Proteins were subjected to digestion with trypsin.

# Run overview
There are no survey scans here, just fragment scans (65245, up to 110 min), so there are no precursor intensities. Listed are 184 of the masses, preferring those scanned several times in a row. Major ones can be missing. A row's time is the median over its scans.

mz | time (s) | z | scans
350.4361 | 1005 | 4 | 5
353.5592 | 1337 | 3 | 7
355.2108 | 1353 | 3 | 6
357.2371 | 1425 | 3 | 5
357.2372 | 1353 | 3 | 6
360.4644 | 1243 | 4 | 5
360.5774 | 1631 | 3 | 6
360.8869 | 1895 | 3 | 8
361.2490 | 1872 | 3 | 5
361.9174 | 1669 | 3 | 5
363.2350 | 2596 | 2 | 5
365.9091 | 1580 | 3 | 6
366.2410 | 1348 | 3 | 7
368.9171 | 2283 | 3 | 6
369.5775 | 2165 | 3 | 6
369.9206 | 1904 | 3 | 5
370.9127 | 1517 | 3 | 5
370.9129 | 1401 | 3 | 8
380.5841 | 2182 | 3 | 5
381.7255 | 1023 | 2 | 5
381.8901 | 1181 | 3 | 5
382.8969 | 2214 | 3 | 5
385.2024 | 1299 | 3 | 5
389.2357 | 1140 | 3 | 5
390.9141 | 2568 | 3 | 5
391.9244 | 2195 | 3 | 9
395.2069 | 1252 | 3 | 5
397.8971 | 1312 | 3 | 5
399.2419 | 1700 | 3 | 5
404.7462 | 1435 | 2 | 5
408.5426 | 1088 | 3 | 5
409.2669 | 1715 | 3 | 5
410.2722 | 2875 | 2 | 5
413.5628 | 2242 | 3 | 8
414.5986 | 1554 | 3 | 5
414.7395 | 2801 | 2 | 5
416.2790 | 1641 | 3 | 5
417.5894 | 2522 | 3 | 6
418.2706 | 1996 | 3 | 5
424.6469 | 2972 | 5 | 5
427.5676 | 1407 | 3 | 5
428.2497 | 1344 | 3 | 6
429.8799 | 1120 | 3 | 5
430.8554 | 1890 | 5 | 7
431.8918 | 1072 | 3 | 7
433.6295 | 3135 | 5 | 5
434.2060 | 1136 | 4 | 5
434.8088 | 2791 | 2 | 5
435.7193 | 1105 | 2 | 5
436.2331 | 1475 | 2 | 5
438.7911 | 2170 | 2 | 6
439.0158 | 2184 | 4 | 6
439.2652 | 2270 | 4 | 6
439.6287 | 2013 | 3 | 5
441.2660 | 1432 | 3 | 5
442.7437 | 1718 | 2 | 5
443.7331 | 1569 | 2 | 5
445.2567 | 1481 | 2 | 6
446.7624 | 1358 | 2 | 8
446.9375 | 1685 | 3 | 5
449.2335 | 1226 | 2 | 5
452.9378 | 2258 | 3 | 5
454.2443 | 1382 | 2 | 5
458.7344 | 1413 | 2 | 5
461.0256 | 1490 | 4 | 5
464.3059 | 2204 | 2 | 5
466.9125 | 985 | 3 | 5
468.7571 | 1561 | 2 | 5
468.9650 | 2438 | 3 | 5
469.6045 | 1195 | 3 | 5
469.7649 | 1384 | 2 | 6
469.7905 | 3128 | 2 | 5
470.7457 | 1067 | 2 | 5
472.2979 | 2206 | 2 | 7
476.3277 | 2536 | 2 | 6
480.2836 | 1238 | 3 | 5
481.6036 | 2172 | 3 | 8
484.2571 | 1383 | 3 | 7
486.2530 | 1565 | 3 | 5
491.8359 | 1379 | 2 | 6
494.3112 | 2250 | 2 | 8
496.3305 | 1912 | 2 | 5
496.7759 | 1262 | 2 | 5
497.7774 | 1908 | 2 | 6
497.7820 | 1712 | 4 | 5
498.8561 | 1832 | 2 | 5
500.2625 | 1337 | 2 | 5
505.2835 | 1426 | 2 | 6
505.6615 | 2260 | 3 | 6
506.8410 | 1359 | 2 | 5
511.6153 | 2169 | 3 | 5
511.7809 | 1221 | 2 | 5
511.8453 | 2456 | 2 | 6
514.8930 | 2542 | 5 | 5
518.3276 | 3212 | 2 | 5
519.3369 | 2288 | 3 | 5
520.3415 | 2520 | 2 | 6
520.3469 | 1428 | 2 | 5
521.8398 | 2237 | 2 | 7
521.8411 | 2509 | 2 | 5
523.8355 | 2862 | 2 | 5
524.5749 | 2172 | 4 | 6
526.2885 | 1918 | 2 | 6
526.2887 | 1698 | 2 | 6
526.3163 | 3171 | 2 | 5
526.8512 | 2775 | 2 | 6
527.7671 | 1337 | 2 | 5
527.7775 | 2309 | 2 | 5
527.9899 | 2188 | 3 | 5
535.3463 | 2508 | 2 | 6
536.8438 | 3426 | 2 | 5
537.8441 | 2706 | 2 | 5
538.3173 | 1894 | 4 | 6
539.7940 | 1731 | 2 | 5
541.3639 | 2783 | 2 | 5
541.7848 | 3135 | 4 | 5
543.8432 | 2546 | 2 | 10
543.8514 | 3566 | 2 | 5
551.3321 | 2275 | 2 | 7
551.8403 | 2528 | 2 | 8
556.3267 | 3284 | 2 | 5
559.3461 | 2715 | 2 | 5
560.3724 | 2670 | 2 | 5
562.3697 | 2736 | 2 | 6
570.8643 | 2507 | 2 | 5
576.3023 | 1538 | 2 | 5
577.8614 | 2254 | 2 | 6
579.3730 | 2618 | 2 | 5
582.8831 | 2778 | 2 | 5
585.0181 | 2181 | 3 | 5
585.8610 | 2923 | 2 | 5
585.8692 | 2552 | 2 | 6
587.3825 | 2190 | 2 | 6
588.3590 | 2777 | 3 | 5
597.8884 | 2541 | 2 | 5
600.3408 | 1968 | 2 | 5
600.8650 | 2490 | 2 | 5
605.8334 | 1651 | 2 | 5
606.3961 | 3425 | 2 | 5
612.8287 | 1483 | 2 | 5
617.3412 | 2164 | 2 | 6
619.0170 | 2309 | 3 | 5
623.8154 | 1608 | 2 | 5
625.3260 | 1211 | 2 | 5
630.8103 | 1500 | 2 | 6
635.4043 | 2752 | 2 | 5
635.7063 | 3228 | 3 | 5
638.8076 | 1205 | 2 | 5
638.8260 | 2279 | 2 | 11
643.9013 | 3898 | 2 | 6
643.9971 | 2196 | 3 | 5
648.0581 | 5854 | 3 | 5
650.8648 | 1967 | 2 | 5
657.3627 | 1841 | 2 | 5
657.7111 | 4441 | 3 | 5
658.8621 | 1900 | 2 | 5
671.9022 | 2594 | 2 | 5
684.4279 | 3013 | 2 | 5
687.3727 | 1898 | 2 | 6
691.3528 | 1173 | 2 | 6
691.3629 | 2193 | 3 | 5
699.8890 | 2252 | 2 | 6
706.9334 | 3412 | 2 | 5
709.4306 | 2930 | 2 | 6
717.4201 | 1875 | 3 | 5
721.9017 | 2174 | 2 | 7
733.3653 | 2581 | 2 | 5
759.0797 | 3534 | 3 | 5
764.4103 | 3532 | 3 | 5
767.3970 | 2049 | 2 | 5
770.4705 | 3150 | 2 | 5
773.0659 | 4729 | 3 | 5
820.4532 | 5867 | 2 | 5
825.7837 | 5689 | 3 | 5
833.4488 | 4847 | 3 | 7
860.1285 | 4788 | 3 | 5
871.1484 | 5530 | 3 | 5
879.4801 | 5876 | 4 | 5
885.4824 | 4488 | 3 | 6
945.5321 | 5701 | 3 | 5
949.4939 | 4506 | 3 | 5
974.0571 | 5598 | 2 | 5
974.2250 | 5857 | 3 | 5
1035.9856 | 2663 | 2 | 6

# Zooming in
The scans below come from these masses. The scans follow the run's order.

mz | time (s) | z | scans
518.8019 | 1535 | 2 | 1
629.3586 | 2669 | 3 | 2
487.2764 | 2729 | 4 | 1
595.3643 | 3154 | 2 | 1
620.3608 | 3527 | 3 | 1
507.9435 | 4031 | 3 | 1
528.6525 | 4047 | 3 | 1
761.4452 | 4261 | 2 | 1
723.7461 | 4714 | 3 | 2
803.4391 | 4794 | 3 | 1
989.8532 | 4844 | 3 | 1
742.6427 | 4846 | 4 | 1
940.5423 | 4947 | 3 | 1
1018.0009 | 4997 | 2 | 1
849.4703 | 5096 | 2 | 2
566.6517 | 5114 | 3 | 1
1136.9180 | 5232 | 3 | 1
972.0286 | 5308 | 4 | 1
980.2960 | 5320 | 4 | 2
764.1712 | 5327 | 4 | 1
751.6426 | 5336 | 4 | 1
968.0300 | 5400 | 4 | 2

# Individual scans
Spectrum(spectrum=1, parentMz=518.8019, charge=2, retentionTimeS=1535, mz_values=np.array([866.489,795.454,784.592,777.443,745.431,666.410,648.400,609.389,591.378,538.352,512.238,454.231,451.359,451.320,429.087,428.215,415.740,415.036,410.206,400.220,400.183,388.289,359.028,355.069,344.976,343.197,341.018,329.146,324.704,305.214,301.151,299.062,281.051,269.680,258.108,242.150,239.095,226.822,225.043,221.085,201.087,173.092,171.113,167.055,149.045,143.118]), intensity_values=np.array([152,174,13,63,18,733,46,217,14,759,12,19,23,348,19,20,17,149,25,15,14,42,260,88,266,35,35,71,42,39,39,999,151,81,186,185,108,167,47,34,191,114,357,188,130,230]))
Fragment matches: {"y1 +K[TMTpro]": 451.320, "y2 +S": 538.352, "y3 +A": 609.389, "y4 +G": 666.410, "y5 +E": 795.454, "y6 +A": 866.489, "b2 +AV": 171.113, "b3 +A": 242.150, "b5 +EG": 428.215, "y3-H2O": 591.378, "y4-H2O": 648.400, "y4-H2O²⁺": 324.704, "y5-H2O": 777.443, "b5-H2O": 410.206, "a2": 143.118, "a5": 400.220, "int. AE-CO": 173.092, "int. AE": 201.087, "int. AEG": 258.108, "int. AEGA": 329.146, "tag ion": 305.214}
Proposed sequence: AVAEGASK[TMTpro]
Match confidence: 99%

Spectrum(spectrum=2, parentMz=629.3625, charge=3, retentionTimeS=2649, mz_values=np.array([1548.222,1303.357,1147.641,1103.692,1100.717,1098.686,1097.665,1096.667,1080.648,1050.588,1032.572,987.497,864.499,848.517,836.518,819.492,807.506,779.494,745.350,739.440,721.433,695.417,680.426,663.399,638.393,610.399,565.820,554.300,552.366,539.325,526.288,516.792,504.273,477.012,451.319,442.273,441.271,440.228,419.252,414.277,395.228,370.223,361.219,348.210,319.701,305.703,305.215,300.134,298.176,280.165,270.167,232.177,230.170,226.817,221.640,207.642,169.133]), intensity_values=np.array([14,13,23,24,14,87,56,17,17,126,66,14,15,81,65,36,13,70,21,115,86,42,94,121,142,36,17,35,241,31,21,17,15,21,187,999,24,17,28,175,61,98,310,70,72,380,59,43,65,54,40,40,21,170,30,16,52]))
Fragment matches: -
Proposed sequence: no confident match

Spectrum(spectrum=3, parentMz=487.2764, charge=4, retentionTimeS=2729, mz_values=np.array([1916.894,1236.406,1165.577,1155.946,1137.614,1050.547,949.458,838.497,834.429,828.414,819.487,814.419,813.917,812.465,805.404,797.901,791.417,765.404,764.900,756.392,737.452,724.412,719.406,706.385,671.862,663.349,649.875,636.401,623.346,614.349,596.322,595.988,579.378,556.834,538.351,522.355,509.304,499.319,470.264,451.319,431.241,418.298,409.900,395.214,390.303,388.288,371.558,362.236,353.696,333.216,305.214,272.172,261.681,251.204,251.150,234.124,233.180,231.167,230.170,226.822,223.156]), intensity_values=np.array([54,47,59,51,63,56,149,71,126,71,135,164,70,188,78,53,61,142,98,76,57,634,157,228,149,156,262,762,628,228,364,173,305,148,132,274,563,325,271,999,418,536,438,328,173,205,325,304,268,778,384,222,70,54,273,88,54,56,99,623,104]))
Fragment matches: {"y2 +PR": 272.172, "y5²⁺ +HK[TMTpro]R": 499.319, "y5³⁺": 333.216, "y6²⁺ +D": 556.834, "y6³⁺": 371.558, "y7²⁺ +D": 614.349, "y7³⁺": 409.900, "y8²⁺ +N[Deamidated]": 671.862, "y9²⁺ +W": 764.900, "b1 +[TMTpro]-L": 418.298, "b3 +WN[Deamidated]": 719.406, "b4 +D": 834.429, "b5 +D": 949.458, "y8-NH3²⁺": 663.349, "y9-NH3²⁺": 756.392, "a1": 390.303, "tag ion": 305.214, "y9²⁺ isotope": 765.404}
Proposed sequence: [TMTpro]-LWN[Deamidated]DDHK[TMTpro]RPR
Match confidence: 99%

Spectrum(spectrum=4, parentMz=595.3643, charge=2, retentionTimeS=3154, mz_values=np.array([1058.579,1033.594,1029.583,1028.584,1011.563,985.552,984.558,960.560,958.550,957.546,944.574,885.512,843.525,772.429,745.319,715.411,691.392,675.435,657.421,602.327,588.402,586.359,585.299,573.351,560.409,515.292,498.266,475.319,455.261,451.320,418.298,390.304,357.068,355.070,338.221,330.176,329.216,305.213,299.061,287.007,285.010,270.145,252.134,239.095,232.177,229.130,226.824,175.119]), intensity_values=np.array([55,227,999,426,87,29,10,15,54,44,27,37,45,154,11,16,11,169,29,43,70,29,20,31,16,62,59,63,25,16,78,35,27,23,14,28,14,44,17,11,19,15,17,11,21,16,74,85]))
Fragment matches: {"y1 +R": 175.119, "y5": 515.292, "y6 +S": 602.327, "y7 +I": 715.411, "y8 +G": 772.429, "b1 +[TMTpro]-L": 418.298, "b2 +G": 475.319, "b3 +I": 588.402, "b4 +S": 675.435, "b6 +PA": 843.525, "b7 +T": 944.574, "y2-NH3": 229.130, "y3-NH3": 330.176, "y5-NH3": 498.266, "y6-NH3": 585.299, "b4-H2O": 657.421, "a1": 390.304, "a3": 560.409, "precursor-H2O²⁺": 586.359, "int. PAT-H2O": 252.134, "int. PAT": 270.145, "tag ion": 305.213}
Proposed sequence: [TMTpro]-LGISPATAR
Match confidence: 99%

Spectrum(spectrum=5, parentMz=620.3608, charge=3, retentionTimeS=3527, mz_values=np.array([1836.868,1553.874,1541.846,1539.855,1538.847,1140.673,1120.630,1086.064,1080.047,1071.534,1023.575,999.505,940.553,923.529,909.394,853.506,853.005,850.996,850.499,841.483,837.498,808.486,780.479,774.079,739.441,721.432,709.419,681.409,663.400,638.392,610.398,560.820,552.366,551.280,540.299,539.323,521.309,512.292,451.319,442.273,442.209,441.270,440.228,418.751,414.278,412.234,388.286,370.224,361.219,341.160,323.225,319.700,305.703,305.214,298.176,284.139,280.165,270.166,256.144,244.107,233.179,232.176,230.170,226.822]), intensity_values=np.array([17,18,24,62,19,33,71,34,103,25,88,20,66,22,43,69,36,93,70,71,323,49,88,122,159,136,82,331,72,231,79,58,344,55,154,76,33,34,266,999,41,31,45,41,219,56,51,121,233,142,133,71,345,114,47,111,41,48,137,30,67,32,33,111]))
Fragment matches: {"y1 +K[TMTpro]": 451.319, "y2 +T": 552.366, "y3 +Q[Deamidated]": 681.409, "y4 +V": 780.479, "y5 +G": 837.498, "y6 +W": 1023.575, "y6²⁺": 512.292, "y7 +P": 1120.630, "y7²⁺": 560.820, "b1 +[TMTpro]-H": 442.273, "b2 +P": 539.323, "b2²⁺": 270.166, "b3 +V": 638.392, "b3²⁺": 319.700, "b4 +T": 739.441, "b4²⁺": 370.224, "b5²⁺ +P": 418.751, "b7²⁺ +WG": 540.299, "y3-H2O": 663.400, "b4-H2O": 721.432, "b4-H2O²⁺": 361.219, "a1": 414.278, "a3": 610.398, "int. WG": 244.107, "int. PW-CO": 256.144, "int. PVT-H2O": 280.165, "int. PW": 284.139, "int. PVT": 298.176, "int. PWG": 341.160, "int. PWGV": 440.228, "int. TPWG": 442.209, "tag ion": 305.214}
Proposed sequence: [TMTpro]-HPVTPWGVQ[Deamidated]TK[TMTpro]
Match confidence: 99%

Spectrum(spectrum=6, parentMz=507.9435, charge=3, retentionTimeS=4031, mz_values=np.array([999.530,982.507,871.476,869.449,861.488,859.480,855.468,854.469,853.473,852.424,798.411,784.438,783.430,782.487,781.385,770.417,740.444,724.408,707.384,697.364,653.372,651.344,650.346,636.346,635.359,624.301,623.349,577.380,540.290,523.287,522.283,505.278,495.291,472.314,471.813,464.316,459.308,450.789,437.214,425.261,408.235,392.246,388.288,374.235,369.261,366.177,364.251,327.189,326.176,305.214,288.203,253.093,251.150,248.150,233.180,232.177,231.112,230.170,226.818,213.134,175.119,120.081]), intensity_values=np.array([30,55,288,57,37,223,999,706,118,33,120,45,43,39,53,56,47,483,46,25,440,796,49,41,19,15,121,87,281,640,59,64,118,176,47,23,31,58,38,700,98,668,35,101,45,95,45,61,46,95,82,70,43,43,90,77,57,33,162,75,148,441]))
Fragment matches: {"y1 +R": 175.119, "y2 +L": 288.203, "y3 +H": 425.261, "y3²⁺": 213.134, "y4 +D": 540.290, "y5 +L": 653.372, "y5²⁺": 327.189, "y6 +A": 724.408, "y7 +F": 871.476, "y8 +Q": 999.530, "b1 +[TMTpro]-S": 392.246, "b2 +M": 523.287, "b3 +Q": 651.344, "b4 +F": 798.411, "b5 +A": 869.449, "y3-NH3": 408.235, "y4-H2O": 522.283, "y5-H2O": 635.359, "y5-NH3": 636.346, "y6-NH3": 707.384, "y7-H2O": 853.473, "y8-NH3": 982.507, "b2-H2O": 505.278, "b4-NH3": 781.385, "b5-NH3": 852.424, "a1": 364.251, "a2": 495.291, "a3": 623.349, "a4": 770.417, "int. HL": 251.150, "int. DH": 253.093, "int. LDH": 366.177, "int. ALDH": 437.214, "F immonium": 120.081, "tag ion": 305.214}
Proposed sequence: [TMTpro]-SMQFALDHLR
Match confidence: 99%

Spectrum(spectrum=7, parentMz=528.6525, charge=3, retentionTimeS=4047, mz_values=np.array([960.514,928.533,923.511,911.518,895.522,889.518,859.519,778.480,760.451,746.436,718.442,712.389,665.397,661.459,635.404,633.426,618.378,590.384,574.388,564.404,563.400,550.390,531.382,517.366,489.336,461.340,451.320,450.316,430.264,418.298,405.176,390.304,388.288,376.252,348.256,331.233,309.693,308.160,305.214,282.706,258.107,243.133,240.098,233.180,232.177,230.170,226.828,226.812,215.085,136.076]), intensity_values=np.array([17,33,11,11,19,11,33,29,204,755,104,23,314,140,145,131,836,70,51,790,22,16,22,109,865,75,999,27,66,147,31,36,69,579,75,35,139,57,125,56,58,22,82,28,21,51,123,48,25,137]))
Fragment matches: {"y1 +K[TMTpro]": 451.320, "y2 +L": 564.404, "y2²⁺": 282.706, "b1 +[TMTpro]-A": 376.252, "b2 +I": 489.336, "b3 +E": 618.378, "b4 +Q": 746.436, "b5 +L": 859.519, "a1": 348.256, "a2": 461.340, "a3": 590.384, "a4": 718.442, "int. EQ-H2O": 240.098, "int. IE": 243.133, "int. EQ": 258.107, "tag ion": 305.214}
Proposed sequence: [TMTpro]-AIEQLC[Carbamidomethyl]LK[TMTpro] with an M+1 precursor
Match confidence: 99%

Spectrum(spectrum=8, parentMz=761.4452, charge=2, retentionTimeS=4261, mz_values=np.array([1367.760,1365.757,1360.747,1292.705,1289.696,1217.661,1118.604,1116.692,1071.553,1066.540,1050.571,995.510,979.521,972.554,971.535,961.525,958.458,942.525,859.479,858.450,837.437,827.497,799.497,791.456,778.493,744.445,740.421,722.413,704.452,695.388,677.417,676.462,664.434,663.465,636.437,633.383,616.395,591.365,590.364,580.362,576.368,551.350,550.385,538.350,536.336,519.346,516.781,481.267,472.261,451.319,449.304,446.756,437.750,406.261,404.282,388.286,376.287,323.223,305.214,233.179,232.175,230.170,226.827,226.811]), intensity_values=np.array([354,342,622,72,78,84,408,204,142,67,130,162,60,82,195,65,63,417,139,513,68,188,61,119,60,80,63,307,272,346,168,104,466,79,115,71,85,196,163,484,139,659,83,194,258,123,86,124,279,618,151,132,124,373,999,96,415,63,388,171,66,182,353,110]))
Fragment matches: {"y1 +K[TMTpro]": 451.319, "y2 +E": 580.362, "y3 +D": 695.388, "y4 +Y": 858.450, "y5 +I": 971.535, "y6 +F": 1118.604, "b1 +[TMTpro]-V": 404.282, "b2 +F": 551.350, "b3 +I": 664.434, "b4 +Y": 827.497, "b5 +D": 942.525, "a1": 376.287, "a3": 636.437, "a4": 799.497, "tag ion": 305.214}
Proposed sequence: [TMTpro]-VFIYDEK[TMTpro]
Match confidence: 99%
Likely also present: [TMTpro]-TPIQDLVK[TMTpro] [z=2] - y2 550.385, b3 616.395, y4 778.493, b5 859.479, y7 1116.692

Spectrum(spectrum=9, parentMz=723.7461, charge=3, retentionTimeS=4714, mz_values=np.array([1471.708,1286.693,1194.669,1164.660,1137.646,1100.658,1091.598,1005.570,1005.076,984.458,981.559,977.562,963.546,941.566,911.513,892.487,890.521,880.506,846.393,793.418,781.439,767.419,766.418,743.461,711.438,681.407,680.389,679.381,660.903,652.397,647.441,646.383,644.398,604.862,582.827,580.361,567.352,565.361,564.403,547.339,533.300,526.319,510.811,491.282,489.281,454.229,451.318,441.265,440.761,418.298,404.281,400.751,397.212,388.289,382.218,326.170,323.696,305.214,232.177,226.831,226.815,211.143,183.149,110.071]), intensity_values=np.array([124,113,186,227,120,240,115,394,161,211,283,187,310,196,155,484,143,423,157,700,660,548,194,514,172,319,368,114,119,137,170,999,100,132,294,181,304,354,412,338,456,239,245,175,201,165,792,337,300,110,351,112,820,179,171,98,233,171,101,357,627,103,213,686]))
Fragment matches: {"y1 +K[TMTpro]": 451.318, "y2 +L": 564.403, "y3 +M[Oxidation]": 711.438, "y7": 1164.660, "b3 +[TMTpro]-GGN": 533.300, "b4 +L": 646.383, "b5 +M[Oxidation]": 793.418, "b6 +V": 892.487, "b7 +L": 1005.570, "y3-CH4SO": 647.441, "y5-CH4SO": 890.521, "y7-CH4SO": 1100.658, "b7-CH4SO": 941.566, "int. PLD": 326.170, "int. PLDQ": 454.229, "tag ion": 305.214}
Proposed sequence: [TMTpro]-GGNLM[Oxidation]VLPLDQM[Oxidation]LK[TMTpro]
Match confidence: 99%

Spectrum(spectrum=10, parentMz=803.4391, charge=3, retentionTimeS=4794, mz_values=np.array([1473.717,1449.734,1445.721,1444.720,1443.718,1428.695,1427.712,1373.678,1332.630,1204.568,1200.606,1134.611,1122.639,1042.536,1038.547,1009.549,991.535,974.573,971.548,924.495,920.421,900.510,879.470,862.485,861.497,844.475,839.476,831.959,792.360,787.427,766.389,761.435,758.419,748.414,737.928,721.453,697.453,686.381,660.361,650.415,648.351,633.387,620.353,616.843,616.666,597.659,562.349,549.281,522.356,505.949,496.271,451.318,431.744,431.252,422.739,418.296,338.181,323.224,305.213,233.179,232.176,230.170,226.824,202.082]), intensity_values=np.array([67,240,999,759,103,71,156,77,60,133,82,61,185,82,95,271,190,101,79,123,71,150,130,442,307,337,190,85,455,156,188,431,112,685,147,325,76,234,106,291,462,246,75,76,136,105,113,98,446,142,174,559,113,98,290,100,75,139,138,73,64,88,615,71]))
Fragment matches: {"y1 +K[TMTpro]": 451.318, "y2 +A": 522.356, "y3 +Q": 650.415, "y4 +A": 721.453, "b2 +[TMTpro]-DE": 549.281, "b3 +V": 648.351, "b4 +I": 761.435, "b5 +T": 862.485, "b6 +F": 1009.549, "b7 +I": 1122.639, "y3-NH3": 633.387, "b5-H2O": 844.475, "b6-H2O": 991.535, "a3": 620.353, "tag ion": 305.213}
Proposed sequence: [TMTpro]-DEVITFISNSNYAQAK[TMTpro]
Match confidence: 99%
Likely also present: [TMTpro]-GSLADILTQGNLQPNNEYR [z=3] - y2 338.181, b3 562.349, b5 748.414, y6 792.360, b6 861.497, y7 920.421, y10 1204.568, y11 1332.630

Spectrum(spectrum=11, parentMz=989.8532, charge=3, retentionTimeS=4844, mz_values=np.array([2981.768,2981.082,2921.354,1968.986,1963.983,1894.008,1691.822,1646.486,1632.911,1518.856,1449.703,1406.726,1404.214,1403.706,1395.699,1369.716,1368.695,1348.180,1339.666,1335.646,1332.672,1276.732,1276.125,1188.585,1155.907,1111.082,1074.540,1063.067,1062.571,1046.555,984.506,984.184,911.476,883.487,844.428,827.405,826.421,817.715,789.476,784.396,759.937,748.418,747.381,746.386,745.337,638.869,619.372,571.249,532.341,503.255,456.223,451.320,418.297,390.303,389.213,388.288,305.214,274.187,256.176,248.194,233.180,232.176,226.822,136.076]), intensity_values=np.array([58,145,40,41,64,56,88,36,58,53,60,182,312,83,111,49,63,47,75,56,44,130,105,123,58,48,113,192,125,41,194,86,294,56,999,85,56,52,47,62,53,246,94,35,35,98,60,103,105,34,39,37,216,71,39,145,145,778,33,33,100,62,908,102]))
Fragment matches: {"y2 +VR": 274.187, "y3 +D": 389.213, "y4 +N": 503.255, "y6 +PF": 747.381, "y7 +P": 844.428, "y8 +K[TMTpro]": 1276.732, "y8²⁺": 638.869, "y10 +LE": 1518.856, "y10²⁺": 759.937, "y11 +N": 1632.911, "y13 +NF": 1894.008, "b1 +[TMTpro]-L": 418.297, "b2 +N": 532.341, "b3 +S": 619.372, "b4 +E": 748.418, "b5 +Y": 911.476, "b6 +Y": 1074.540, "b7 +N": 1188.585, "b8 +F": 1335.646, "b9 +N": 1449.703, "b11 +LE": 1691.822, "b12²⁺ +K[TMTpro]": 1062.571, "b13²⁺ +P": 1111.082, "y2-H2O": 256.176, "y7-H2O": 826.421, "y7-NH3": 827.405, "a1": 390.303, "a5": 883.487, "precursor-NH3³⁺": 984.184, "int. PPFN": 456.223, "int. PPFND": 571.249, "int. NLEK[TMTpro]": 789.476, "Y immonium": 136.076, "tag ion": 305.214, "b12²⁺ isotope": 1063.067}
Proposed sequence: [TMTpro]-LNSEYYNFNLEK[TMTpro]PPFNDVR
Match confidence: 99%

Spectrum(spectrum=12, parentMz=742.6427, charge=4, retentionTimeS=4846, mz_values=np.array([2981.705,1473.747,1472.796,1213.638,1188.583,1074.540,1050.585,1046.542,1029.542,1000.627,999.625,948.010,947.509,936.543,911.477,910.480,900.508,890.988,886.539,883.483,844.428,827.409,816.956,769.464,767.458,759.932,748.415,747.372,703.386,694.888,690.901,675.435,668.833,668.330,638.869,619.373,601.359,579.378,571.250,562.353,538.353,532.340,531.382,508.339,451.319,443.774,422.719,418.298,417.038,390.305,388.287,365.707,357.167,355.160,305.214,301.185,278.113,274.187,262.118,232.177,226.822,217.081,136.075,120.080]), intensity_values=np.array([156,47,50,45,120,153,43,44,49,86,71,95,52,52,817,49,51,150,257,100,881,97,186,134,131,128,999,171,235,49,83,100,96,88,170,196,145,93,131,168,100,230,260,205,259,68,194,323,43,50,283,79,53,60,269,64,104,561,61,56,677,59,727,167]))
Same neutral mass as scan 11, at another charge and at about the same time. Shared peaks include scan 11's b5, b6, b7, y2, y6, y7, y8²⁺ and y10²⁺.
Fragment matches: {"y2 +VR": 274.187, "y6": 747.372, "y7 +P": 844.428, "y7²⁺": 422.719, "y8²⁺ +K[TMTpro]": 638.869, "y9²⁺ +E": 703.386, "y10²⁺ +L": 759.932, "y11²⁺ +N": 816.956, "y13²⁺ +NF": 947.509, "b1 +[TMTpro]-L": 418.298, "b2 +N": 532.340, "b3 +S": 619.373, "b4 +E": 748.415, "b5 +Y": 911.477, "b6 +Y": 1074.540, "b7 +N": 1188.583, "y7-NH3": 827.409, "b3-H2O": 601.359, "a1": 390.305, "a5": 883.483, "a6": 1046.542, "int. SE": 217.081, "int. NF": 262.118, "int. YN": 278.113, "int. EK[TMTpro]": 562.353, "int. PPFND": 571.250, "int. LEK[TMTpro]": 675.435, "F immonium": 120.080, "Y immonium": 136.075, "tag ion": 305.214, "y13²⁺ isotope": 948.010}
Proposed sequence: [TMTpro]-LNSEYYNFNLEK[TMTpro]PPFNDVR
Match confidence: 99%

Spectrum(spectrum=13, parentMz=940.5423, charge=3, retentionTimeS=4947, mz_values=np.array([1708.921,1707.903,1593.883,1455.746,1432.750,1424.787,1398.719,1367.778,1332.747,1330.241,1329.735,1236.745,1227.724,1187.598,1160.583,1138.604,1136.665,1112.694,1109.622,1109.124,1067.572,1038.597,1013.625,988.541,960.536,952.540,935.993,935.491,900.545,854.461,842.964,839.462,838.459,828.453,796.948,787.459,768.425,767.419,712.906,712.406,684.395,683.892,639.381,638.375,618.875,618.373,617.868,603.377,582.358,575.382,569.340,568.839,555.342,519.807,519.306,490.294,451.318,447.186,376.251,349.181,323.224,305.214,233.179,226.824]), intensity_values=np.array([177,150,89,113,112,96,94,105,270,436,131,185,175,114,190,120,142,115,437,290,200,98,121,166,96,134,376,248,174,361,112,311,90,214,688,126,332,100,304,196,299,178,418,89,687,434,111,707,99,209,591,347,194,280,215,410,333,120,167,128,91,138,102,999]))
Fragment matches: {"y3 +SSR": 349.181, "y9": 988.541, "y11 +GD": 1160.583, "y12²⁺ +K[TMTpro]": 796.948, "y13 +N[Deamidated]": 1707.903, "y13²⁺": 854.461, "y15²⁺ +LV": 960.536, "y18²⁺ +PSI": 1109.124, "b1 +[TMTpro]-A": 376.251, "b2 +N": 490.294, "b3 +I": 603.377, "b5 +PS": 787.459, "b6 +I": 900.545, "b7 +L": 1013.625, "b8 +V": 1112.694, "b9 +N[Deamidated]": 1227.724, "a3": 575.382, "tag ion": 305.214, "y18²⁺ isotope": 1109.622, "y13 isotope": 1708.921}
Proposed sequence: [TMTpro]-ANIPSILVN[Deamidated]K[TMTpro]GDVIQVAESSR
Match confidence: 99%

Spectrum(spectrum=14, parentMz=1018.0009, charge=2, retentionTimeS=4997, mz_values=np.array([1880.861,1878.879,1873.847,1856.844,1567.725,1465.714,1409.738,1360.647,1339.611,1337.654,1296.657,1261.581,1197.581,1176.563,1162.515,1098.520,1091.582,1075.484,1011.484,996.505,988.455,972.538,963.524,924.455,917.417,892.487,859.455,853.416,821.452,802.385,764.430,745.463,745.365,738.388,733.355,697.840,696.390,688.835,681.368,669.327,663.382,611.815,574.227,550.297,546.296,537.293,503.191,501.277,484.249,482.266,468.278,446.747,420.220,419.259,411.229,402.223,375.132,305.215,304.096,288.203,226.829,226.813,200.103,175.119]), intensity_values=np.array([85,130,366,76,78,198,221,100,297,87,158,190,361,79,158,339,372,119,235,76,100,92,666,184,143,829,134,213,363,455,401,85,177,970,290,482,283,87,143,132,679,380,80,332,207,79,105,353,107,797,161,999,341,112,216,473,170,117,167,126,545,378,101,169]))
Fragment matches: {"y1 +R": 175.119, "y4 +TSG": 420.220, "y10": 1176.563, "y11 +Y": 1339.611, "y13 +LD": 1567.725, "b1 +[TMTpro]-Y": 468.278, "b3 +LD": 696.390, "b4 +Y": 859.455, "b5 +I": 972.538, "tag ion": 305.215}
Proposed sequence: [TMTpro]-YLDYITTYYDTSGR
Match confidence: 90%
Likely also present: [TMTpro]-NMITGAAQMDGAILVVSSADGPM[Oxidation]PQTR [z=3] - y4 501.277, b2 550.297, b3 663.382, y6 745.365, b4 764.430, y7 802.385, b5 821.452, b6 892.487, y8 917.417, b7 963.524, y9 988.455, y10 1075.484, b8 1091.582, y11 1162.515, y12 1261.581, b10 1337.654, y13 1360.647, b12 1465.714

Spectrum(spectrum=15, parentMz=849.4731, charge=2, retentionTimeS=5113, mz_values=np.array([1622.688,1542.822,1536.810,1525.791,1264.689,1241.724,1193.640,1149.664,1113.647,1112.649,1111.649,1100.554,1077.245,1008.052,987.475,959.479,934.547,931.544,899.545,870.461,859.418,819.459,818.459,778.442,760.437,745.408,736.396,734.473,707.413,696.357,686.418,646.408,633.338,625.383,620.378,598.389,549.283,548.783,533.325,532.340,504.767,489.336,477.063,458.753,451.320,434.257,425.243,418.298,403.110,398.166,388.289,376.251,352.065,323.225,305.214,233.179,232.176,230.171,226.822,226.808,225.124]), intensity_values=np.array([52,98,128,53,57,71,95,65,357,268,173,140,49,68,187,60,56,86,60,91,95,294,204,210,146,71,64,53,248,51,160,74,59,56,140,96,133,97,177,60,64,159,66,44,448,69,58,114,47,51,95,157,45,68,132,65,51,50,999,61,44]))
Fragment matches: {"y1 +K[TMTpro]": 451.320, "y2 +F": 598.389, "y6": 1149.664, "y7 +D": 1264.689, "b1 +[TMTpro]-E": 434.257, "b2 +D": 549.283, "b3 +F": 696.357, "b4 +Y": 859.418, "b5 +Q": 987.475, "b6 +L": 1100.554, "a5": 959.479, "tag ion": 305.214}
Proposed sequence: [TMTpro]-EDFYQLFK[TMTpro]
Match confidence: 99%

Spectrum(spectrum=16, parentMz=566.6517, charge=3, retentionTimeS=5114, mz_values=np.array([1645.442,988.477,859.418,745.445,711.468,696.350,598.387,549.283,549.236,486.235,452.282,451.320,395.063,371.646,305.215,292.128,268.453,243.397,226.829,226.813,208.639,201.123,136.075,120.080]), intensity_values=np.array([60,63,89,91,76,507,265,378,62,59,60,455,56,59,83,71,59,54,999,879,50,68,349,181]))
Same neutral mass as scan 15, at another charge and at about the same time. The peaks in common include that scan's b2, b3, b4, y1 and y2.
Fragment matches: {"y1 +K[TMTpro]": 451.320, "y2 +F": 598.387, "y3 +L": 711.468, "b2 +[TMTpro]-ED": 549.283, "b3 +F": 696.350, "b4 +Y": 859.418, "int. YQ": 292.128, "F immonium": 120.080, "Y immonium": 136.075, "tag ion": 305.215}
Proposed sequence: [TMTpro]-EDFYQLFK[TMTpro]
Match confidence: 99%

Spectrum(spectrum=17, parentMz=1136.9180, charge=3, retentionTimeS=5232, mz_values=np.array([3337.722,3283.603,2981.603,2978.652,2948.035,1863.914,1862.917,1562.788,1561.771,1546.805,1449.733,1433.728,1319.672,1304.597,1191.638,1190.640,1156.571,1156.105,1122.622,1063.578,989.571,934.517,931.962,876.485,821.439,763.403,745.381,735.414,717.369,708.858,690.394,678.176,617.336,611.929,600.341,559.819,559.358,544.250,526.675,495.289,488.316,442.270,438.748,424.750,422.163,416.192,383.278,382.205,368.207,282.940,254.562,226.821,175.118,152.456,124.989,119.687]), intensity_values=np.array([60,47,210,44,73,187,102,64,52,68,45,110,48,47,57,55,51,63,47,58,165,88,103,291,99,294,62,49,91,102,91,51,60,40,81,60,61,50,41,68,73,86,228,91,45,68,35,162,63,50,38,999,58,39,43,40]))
Fragment matches: {"y1 +R": 175.118, "y4 +TLV": 488.316, "y5 +A": 559.358, "y6 +M": 690.394, "y7 +M": 821.439, "y8 +L": 934.517, "y10 +QQ": 1190.640, "y11 +E": 1319.672, "y13 +NQ": 1561.771, "y16 +PGF": 1862.917, "y16²⁺": 931.962, "b1 +[TMTpro]-H": 442.270, "b3 +SA": 600.341, "b4 +Y": 763.403, "b4²⁺": 382.205, "b5 +I": 876.485, "b5²⁺": 438.748, "b6 +L": 989.571, "b6²⁺": 495.289, "b10": 1433.728, "b10²⁺": 717.369, "b11 +L": 1546.805, "b10-NH3²⁺": 708.858, "int. PGFN": 416.192, "int. PGFNQ": 544.250, "y10 isotope": 1191.638, "y16 isotope": 1863.914}
Proposed sequence: [TMTpro]-HSAYILQNSDLPGFNQEQQLMMATLVR
Match confidence: 99%

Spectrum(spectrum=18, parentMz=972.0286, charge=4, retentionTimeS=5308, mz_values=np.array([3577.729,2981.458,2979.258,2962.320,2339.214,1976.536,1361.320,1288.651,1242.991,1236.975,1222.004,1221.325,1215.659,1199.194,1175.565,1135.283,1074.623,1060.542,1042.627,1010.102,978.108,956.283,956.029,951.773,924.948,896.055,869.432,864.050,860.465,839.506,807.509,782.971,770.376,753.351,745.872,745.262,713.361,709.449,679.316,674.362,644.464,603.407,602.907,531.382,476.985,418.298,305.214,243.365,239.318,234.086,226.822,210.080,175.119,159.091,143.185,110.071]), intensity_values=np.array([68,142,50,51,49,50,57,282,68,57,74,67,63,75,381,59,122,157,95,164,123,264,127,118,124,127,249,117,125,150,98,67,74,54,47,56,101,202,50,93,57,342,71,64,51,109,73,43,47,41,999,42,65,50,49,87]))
Fragment matches: {"y1 +R": 175.119, "y5": 674.362, "y7 +SV": 860.465, "y9 +AE": 1060.542, "y10 +D": 1175.565, "y11 +L": 1288.651, "y12²⁺ +H": 713.361, "y13²⁺ +N": 770.376, "y15²⁺ +PT": 869.432, "b1 +[TMTpro]-L": 418.298, "b2 +L": 531.382, "b3 +L": 644.464, "b5²⁺ +EK[TMTpro]": 603.407, "b7²⁺ +PD": 709.449, "b8²⁺ +M[Oxidation]": 782.971, "b9²⁺ +L": 839.506, "b10²⁺ +L": 896.055, "b12²⁺ +LD": 1010.102, "b13²⁺ +E": 1074.623, "y16-H2O²⁺": 924.948, "precursor-CH4SO⁴⁺": 956.029, "H immonium": 110.071, "W immonium": 159.091, "tag ion": 305.214, "precursor-CH4SO⁴⁺ isotope": 956.283}
Proposed sequence: [TMTpro]-LLLEK[TMTpro]PDM[Oxidation]LLLDEPTNHLDAESVAWLER
Match confidence: 99%

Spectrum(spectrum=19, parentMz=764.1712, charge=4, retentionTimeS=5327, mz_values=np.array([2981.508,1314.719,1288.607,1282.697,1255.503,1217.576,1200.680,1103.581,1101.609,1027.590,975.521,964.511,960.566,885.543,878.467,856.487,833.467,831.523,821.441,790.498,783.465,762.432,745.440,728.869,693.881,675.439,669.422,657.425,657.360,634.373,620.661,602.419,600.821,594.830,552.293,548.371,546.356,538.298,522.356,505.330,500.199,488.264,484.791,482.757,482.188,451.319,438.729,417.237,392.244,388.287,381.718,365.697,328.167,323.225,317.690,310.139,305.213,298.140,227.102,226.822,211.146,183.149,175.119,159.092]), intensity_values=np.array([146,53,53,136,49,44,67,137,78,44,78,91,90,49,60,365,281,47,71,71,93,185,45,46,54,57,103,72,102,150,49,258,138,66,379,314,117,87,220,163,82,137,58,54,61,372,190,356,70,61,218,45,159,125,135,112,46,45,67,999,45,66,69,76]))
Fragment matches: {"y1 +R": 175.119, "y7": 856.487, "y11": 1282.697, "b5²⁺": 438.729, "b6 +V": 975.521, "b6²⁺": 488.264, "b7 +Q": 1103.581, "b7²⁺": 552.293, "b8²⁺ +P": 600.821, "b9²⁺ +L": 657.360, "tag ion": 305.213}
Proposed sequence: [TMTpro]-AHSEFVQPLPFTLPETVPLETLQR
Match confidence: 90%

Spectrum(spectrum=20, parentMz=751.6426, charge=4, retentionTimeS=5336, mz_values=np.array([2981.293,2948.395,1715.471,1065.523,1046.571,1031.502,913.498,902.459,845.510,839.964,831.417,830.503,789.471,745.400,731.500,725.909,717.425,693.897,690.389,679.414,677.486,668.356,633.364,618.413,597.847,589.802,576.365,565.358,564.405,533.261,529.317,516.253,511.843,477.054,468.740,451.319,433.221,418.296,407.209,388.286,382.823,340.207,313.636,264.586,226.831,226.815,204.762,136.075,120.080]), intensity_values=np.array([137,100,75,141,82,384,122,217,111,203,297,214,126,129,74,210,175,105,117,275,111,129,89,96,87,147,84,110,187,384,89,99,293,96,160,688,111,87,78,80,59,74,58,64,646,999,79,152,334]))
Fragment matches: {"y1 +K[TMTpro]": 451.319, "y3 +HE": 717.425, "y4 +L": 830.503, "y8²⁺": 597.847, "y9²⁺ +A": 633.364, "y10²⁺ +N": 690.389, "y11²⁺ +A": 725.909, "y13²⁺ +DL": 839.964, "y14²⁺ +F": 913.498, "b3 +[TMTpro]-EFS": 668.356, "b4 +Y": 831.417, "b5 +A": 902.459, "b6 +E": 1031.502, "F immonium": 120.080, "Y immonium": 136.075}
Proposed sequence: [TMTpro]-EFSYAEFFDLANAGAHVLHEK[TMTpro]
Match confidence: 99%

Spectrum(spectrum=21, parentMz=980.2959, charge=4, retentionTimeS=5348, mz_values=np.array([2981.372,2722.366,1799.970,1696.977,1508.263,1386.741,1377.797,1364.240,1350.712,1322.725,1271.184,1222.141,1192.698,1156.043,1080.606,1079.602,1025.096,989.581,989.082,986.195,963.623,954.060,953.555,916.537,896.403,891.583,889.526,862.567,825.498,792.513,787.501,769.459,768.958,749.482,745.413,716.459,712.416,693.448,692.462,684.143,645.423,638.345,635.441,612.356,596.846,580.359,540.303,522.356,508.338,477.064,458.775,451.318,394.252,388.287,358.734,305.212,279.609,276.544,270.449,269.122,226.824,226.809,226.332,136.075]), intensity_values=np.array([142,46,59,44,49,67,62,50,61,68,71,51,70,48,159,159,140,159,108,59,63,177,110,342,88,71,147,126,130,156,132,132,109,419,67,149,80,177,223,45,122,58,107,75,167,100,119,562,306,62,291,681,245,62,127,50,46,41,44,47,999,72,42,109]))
Fragment matches: {"y1 +K[TMTpro]": 451.318, "y2 +A": 522.356, "y3 +L": 635.441, "y4 +G": 692.462, "y5 +G": 749.482, "y6 +L": 862.567, "y7 +T": 963.623, "y12": 1377.797, "b4": 645.423, "b5 +A": 716.459, "b6 +A": 787.501, "b7 +E": 916.537, "b8 +Y": 1079.602, "b9 +I": 1192.698, "b19²⁺": 1271.184, "Y immonium": 136.075, "tag ion": 305.212, "b8 isotope": 1080.606}
Proposed sequence: [TMTpro]-GLGIAAEYIEGSLDNSDK[TMTpro]VSAANATLGGLAK[TMTpro]
Match confidence: 90%

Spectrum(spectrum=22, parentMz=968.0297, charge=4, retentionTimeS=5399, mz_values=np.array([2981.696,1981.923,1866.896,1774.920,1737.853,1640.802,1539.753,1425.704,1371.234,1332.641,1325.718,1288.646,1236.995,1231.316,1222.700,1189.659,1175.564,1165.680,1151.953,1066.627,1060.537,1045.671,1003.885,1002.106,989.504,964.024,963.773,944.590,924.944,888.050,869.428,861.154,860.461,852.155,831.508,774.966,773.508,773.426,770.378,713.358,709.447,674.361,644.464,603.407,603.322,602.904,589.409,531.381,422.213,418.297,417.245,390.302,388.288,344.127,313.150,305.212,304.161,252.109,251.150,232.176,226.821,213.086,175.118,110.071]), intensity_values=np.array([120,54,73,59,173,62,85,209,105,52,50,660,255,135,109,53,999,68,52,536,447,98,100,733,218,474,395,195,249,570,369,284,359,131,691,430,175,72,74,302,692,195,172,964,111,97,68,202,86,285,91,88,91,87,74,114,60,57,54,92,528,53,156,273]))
Against scan 18, the neutral mass is about 16.00 Da lighter. Shared peaks include scan 18's y5, y7, y9, y10, y11, y12²⁺, y13²⁺ and y15²⁺. Shifted by that mass, divided by the ion's charge: that scan's b8²⁺ to 774.966, b9²⁺ to 831.508, b10²⁺ to 888.050, b12²⁺ to 1002.106, b13²⁺ to 1066.627.
Fragment matches: {"y1 +R": 175.118, "y2 +E": 304.161, "y3 +L": 417.245, "y4 +W": 603.322, "y5 +A": 674.361, "y6 +V": 773.426, "y7 +S": 860.461, "y8 +E": 989.504, "y9 +A": 1060.537, "y10 +D": 1175.564, "y11 +L": 1288.646, "y12 +H": 1425.704, "y12²⁺": 713.358, "y13 +N": 1539.753, "y13²⁺": 770.378, "y14 +T": 1640.802, "y15 +P": 1737.853, "y15²⁺": 869.428, "y16 +E": 1866.896, "y17 +D": 1981.923, "y23²⁺": 1332.641, "b1 +[TMTpro]-L": 418.297, "b2 +L": 531.381, "b3 +L": 644.464, "b4 +E": 773.508, "b5²⁺ +K[TMTpro]": 603.407, "b7²⁺ +PD": 709.447, "b8²⁺ +M": 774.966, "b9²⁺ +L": 831.508, "b10²⁺ +L": 888.050, "b11²⁺ +L": 944.590, "b12²⁺ +D": 1002.106, "b13²⁺ +E": 1066.627, "b15²⁺ +PT": 1165.680, "b16²⁺ +N": 1222.700, "b17³⁺ +H": 861.154, "b21³⁺": 1003.885, "y16-H2O²⁺": 924.944, "a1": 390.302, "precursor-NH3⁴⁺": 963.773, "int. PD": 213.086, "int. HL": 251.150, "int. NH": 252.109, "int. PTN": 313.150, "int. PDM": 344.127, "H immonium": 110.071, "tag ion": 305.212, "precursor-NH3⁴⁺ isotope": 964.024}
Proposed sequence: [TMTpro]-LLLEK[TMTpro]PDMLLLDEPTNHLDAESVAWLER
Match confidence: 99%

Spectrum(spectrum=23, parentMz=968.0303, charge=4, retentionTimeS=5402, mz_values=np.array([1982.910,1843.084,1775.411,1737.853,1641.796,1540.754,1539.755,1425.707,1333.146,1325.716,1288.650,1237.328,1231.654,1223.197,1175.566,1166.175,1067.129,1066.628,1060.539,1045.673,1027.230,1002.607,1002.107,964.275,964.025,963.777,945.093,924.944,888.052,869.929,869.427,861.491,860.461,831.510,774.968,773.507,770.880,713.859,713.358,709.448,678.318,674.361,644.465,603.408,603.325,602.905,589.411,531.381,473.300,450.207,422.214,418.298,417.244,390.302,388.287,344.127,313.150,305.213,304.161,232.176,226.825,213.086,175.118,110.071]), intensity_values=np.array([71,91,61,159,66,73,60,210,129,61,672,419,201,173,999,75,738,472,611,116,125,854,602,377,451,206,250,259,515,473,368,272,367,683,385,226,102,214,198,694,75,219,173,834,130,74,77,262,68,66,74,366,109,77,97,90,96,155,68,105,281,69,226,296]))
The same precursor as scan 22 and at about the same time. Recurring here: scan 22's y9, y10, y11, y12, y12²⁺, y13, y15 and y15²⁺.
Fragment matches: {"y1 +R": 175.118, "y2 +E": 304.161, "y3 +L": 417.244, "y4 +W": 603.325, "y5 +A": 674.361, "y7 +SV": 860.461, "y9 +AE": 1060.539, "y10 +D": 1175.566, "y11 +L": 1288.650, "y12 +H": 1425.707, "y12²⁺": 713.358, "y13 +N": 1539.755, "y15 +PT": 1737.853, "y15²⁺": 869.427, "b1 +[TMTpro]-L": 418.298, "b2 +L": 531.381, "b3 +L": 644.465, "b4 +E": 773.507, "b5²⁺ +K[TMTpro]": 603.408, "b7²⁺ +PD": 709.448, "b8²⁺ +M": 774.968, "b9²⁺ +L": 831.510, "b10²⁺ +L": 888.052, "b12²⁺ +LD": 1002.107, "b13²⁺ +E": 1066.628, "y16-H2O²⁺": 924.944, "a1": 390.302, "precursor-NH3⁴⁺": 963.777, "int. PD": 213.086, "int. PTN": 313.150, "int. PDM": 344.127, "int. PTNH": 450.207, "int. PTNHLD": 678.318, "H immonium": 110.071, "tag ion": 305.213, "y12²⁺ isotope": 713.859, "y15²⁺ isotope": 869.929, "precursor-NH3⁴⁺ isotope": 964.025, "precursor-NH3⁴⁺ 2nd isotope": 964.275, "b12²⁺ isotope": 1002.607, "b13²⁺ isotope": 1067.129, "y13 isotope": 1540.754}
Proposed sequence: [TMTpro]-LLLEK[TMTpro]PDMLLLDEPTNHLDAESVAWLER
Match confidence: 99%

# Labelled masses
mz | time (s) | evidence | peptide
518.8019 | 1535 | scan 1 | AVAEGASK[TMTpro]
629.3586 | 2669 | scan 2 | unknown
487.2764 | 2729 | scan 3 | [TMTpro]-LWN[Deamidated]DDHK[TMTpro]RPR
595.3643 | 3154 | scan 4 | [TMTpro]-LGISPATAR
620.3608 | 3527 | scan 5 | [TMTpro]-HPVTPWGVQ[Deamidated]TK[TMTpro]
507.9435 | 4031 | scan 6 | [TMTpro]-SMQFALDHLR
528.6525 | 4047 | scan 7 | [TMTpro]-AIEQLC[Carbamidomethyl]LK[TMTpro] with an M+1 precursor
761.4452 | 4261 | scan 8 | [TMTpro]-VFIYDEK[TMTpro]
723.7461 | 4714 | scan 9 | [TMTpro]-GGNLM[Oxidation]VLPLDQM[Oxidation]LK[TMTpro]
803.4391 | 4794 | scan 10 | [TMTpro]-DEVITFISNSNYAQAK[TMTpro]
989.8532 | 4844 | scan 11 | [TMTpro]-LNSEYYNFNLEK[TMTpro]PPFNDVR
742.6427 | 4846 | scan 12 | [TMTpro]-LNSEYYNFNLEK[TMTpro]PPFNDVR
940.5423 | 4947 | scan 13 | [TMTpro]-ANIPSILVN[Deamidated]K[TMTpro]GDVIQVAESSR
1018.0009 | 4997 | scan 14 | [TMTpro]-YLDYITTYYDTSGR
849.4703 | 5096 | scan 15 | [TMTpro]-EDFYQLFK[TMTpro]
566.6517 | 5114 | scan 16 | [TMTpro]-EDFYQLFK[TMTpro]
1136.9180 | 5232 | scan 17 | [TMTpro]-HSAYILQNSDLPGFNQEQQLMMATLVR
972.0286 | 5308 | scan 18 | [TMTpro]-LLLEK[TMTpro]PDM[Oxidation]LLLDEPTNHLDAESVAWLER
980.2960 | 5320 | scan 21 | [TMTpro]-GLGIAAEYIEGSLDNSDK[TMTpro]VSAANATLGGLAK[TMTpro]
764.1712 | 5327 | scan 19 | [TMTpro]-AHSEFVQPLPFTLPETVPLETLQR
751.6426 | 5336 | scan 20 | [TMTpro]-EFSYAEFFDLANAGAHVLHEK[TMTpro]
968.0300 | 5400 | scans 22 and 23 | [TMTpro]-LLLEK[TMTpro]PDMLLLDEPTNHLDAESVAWLER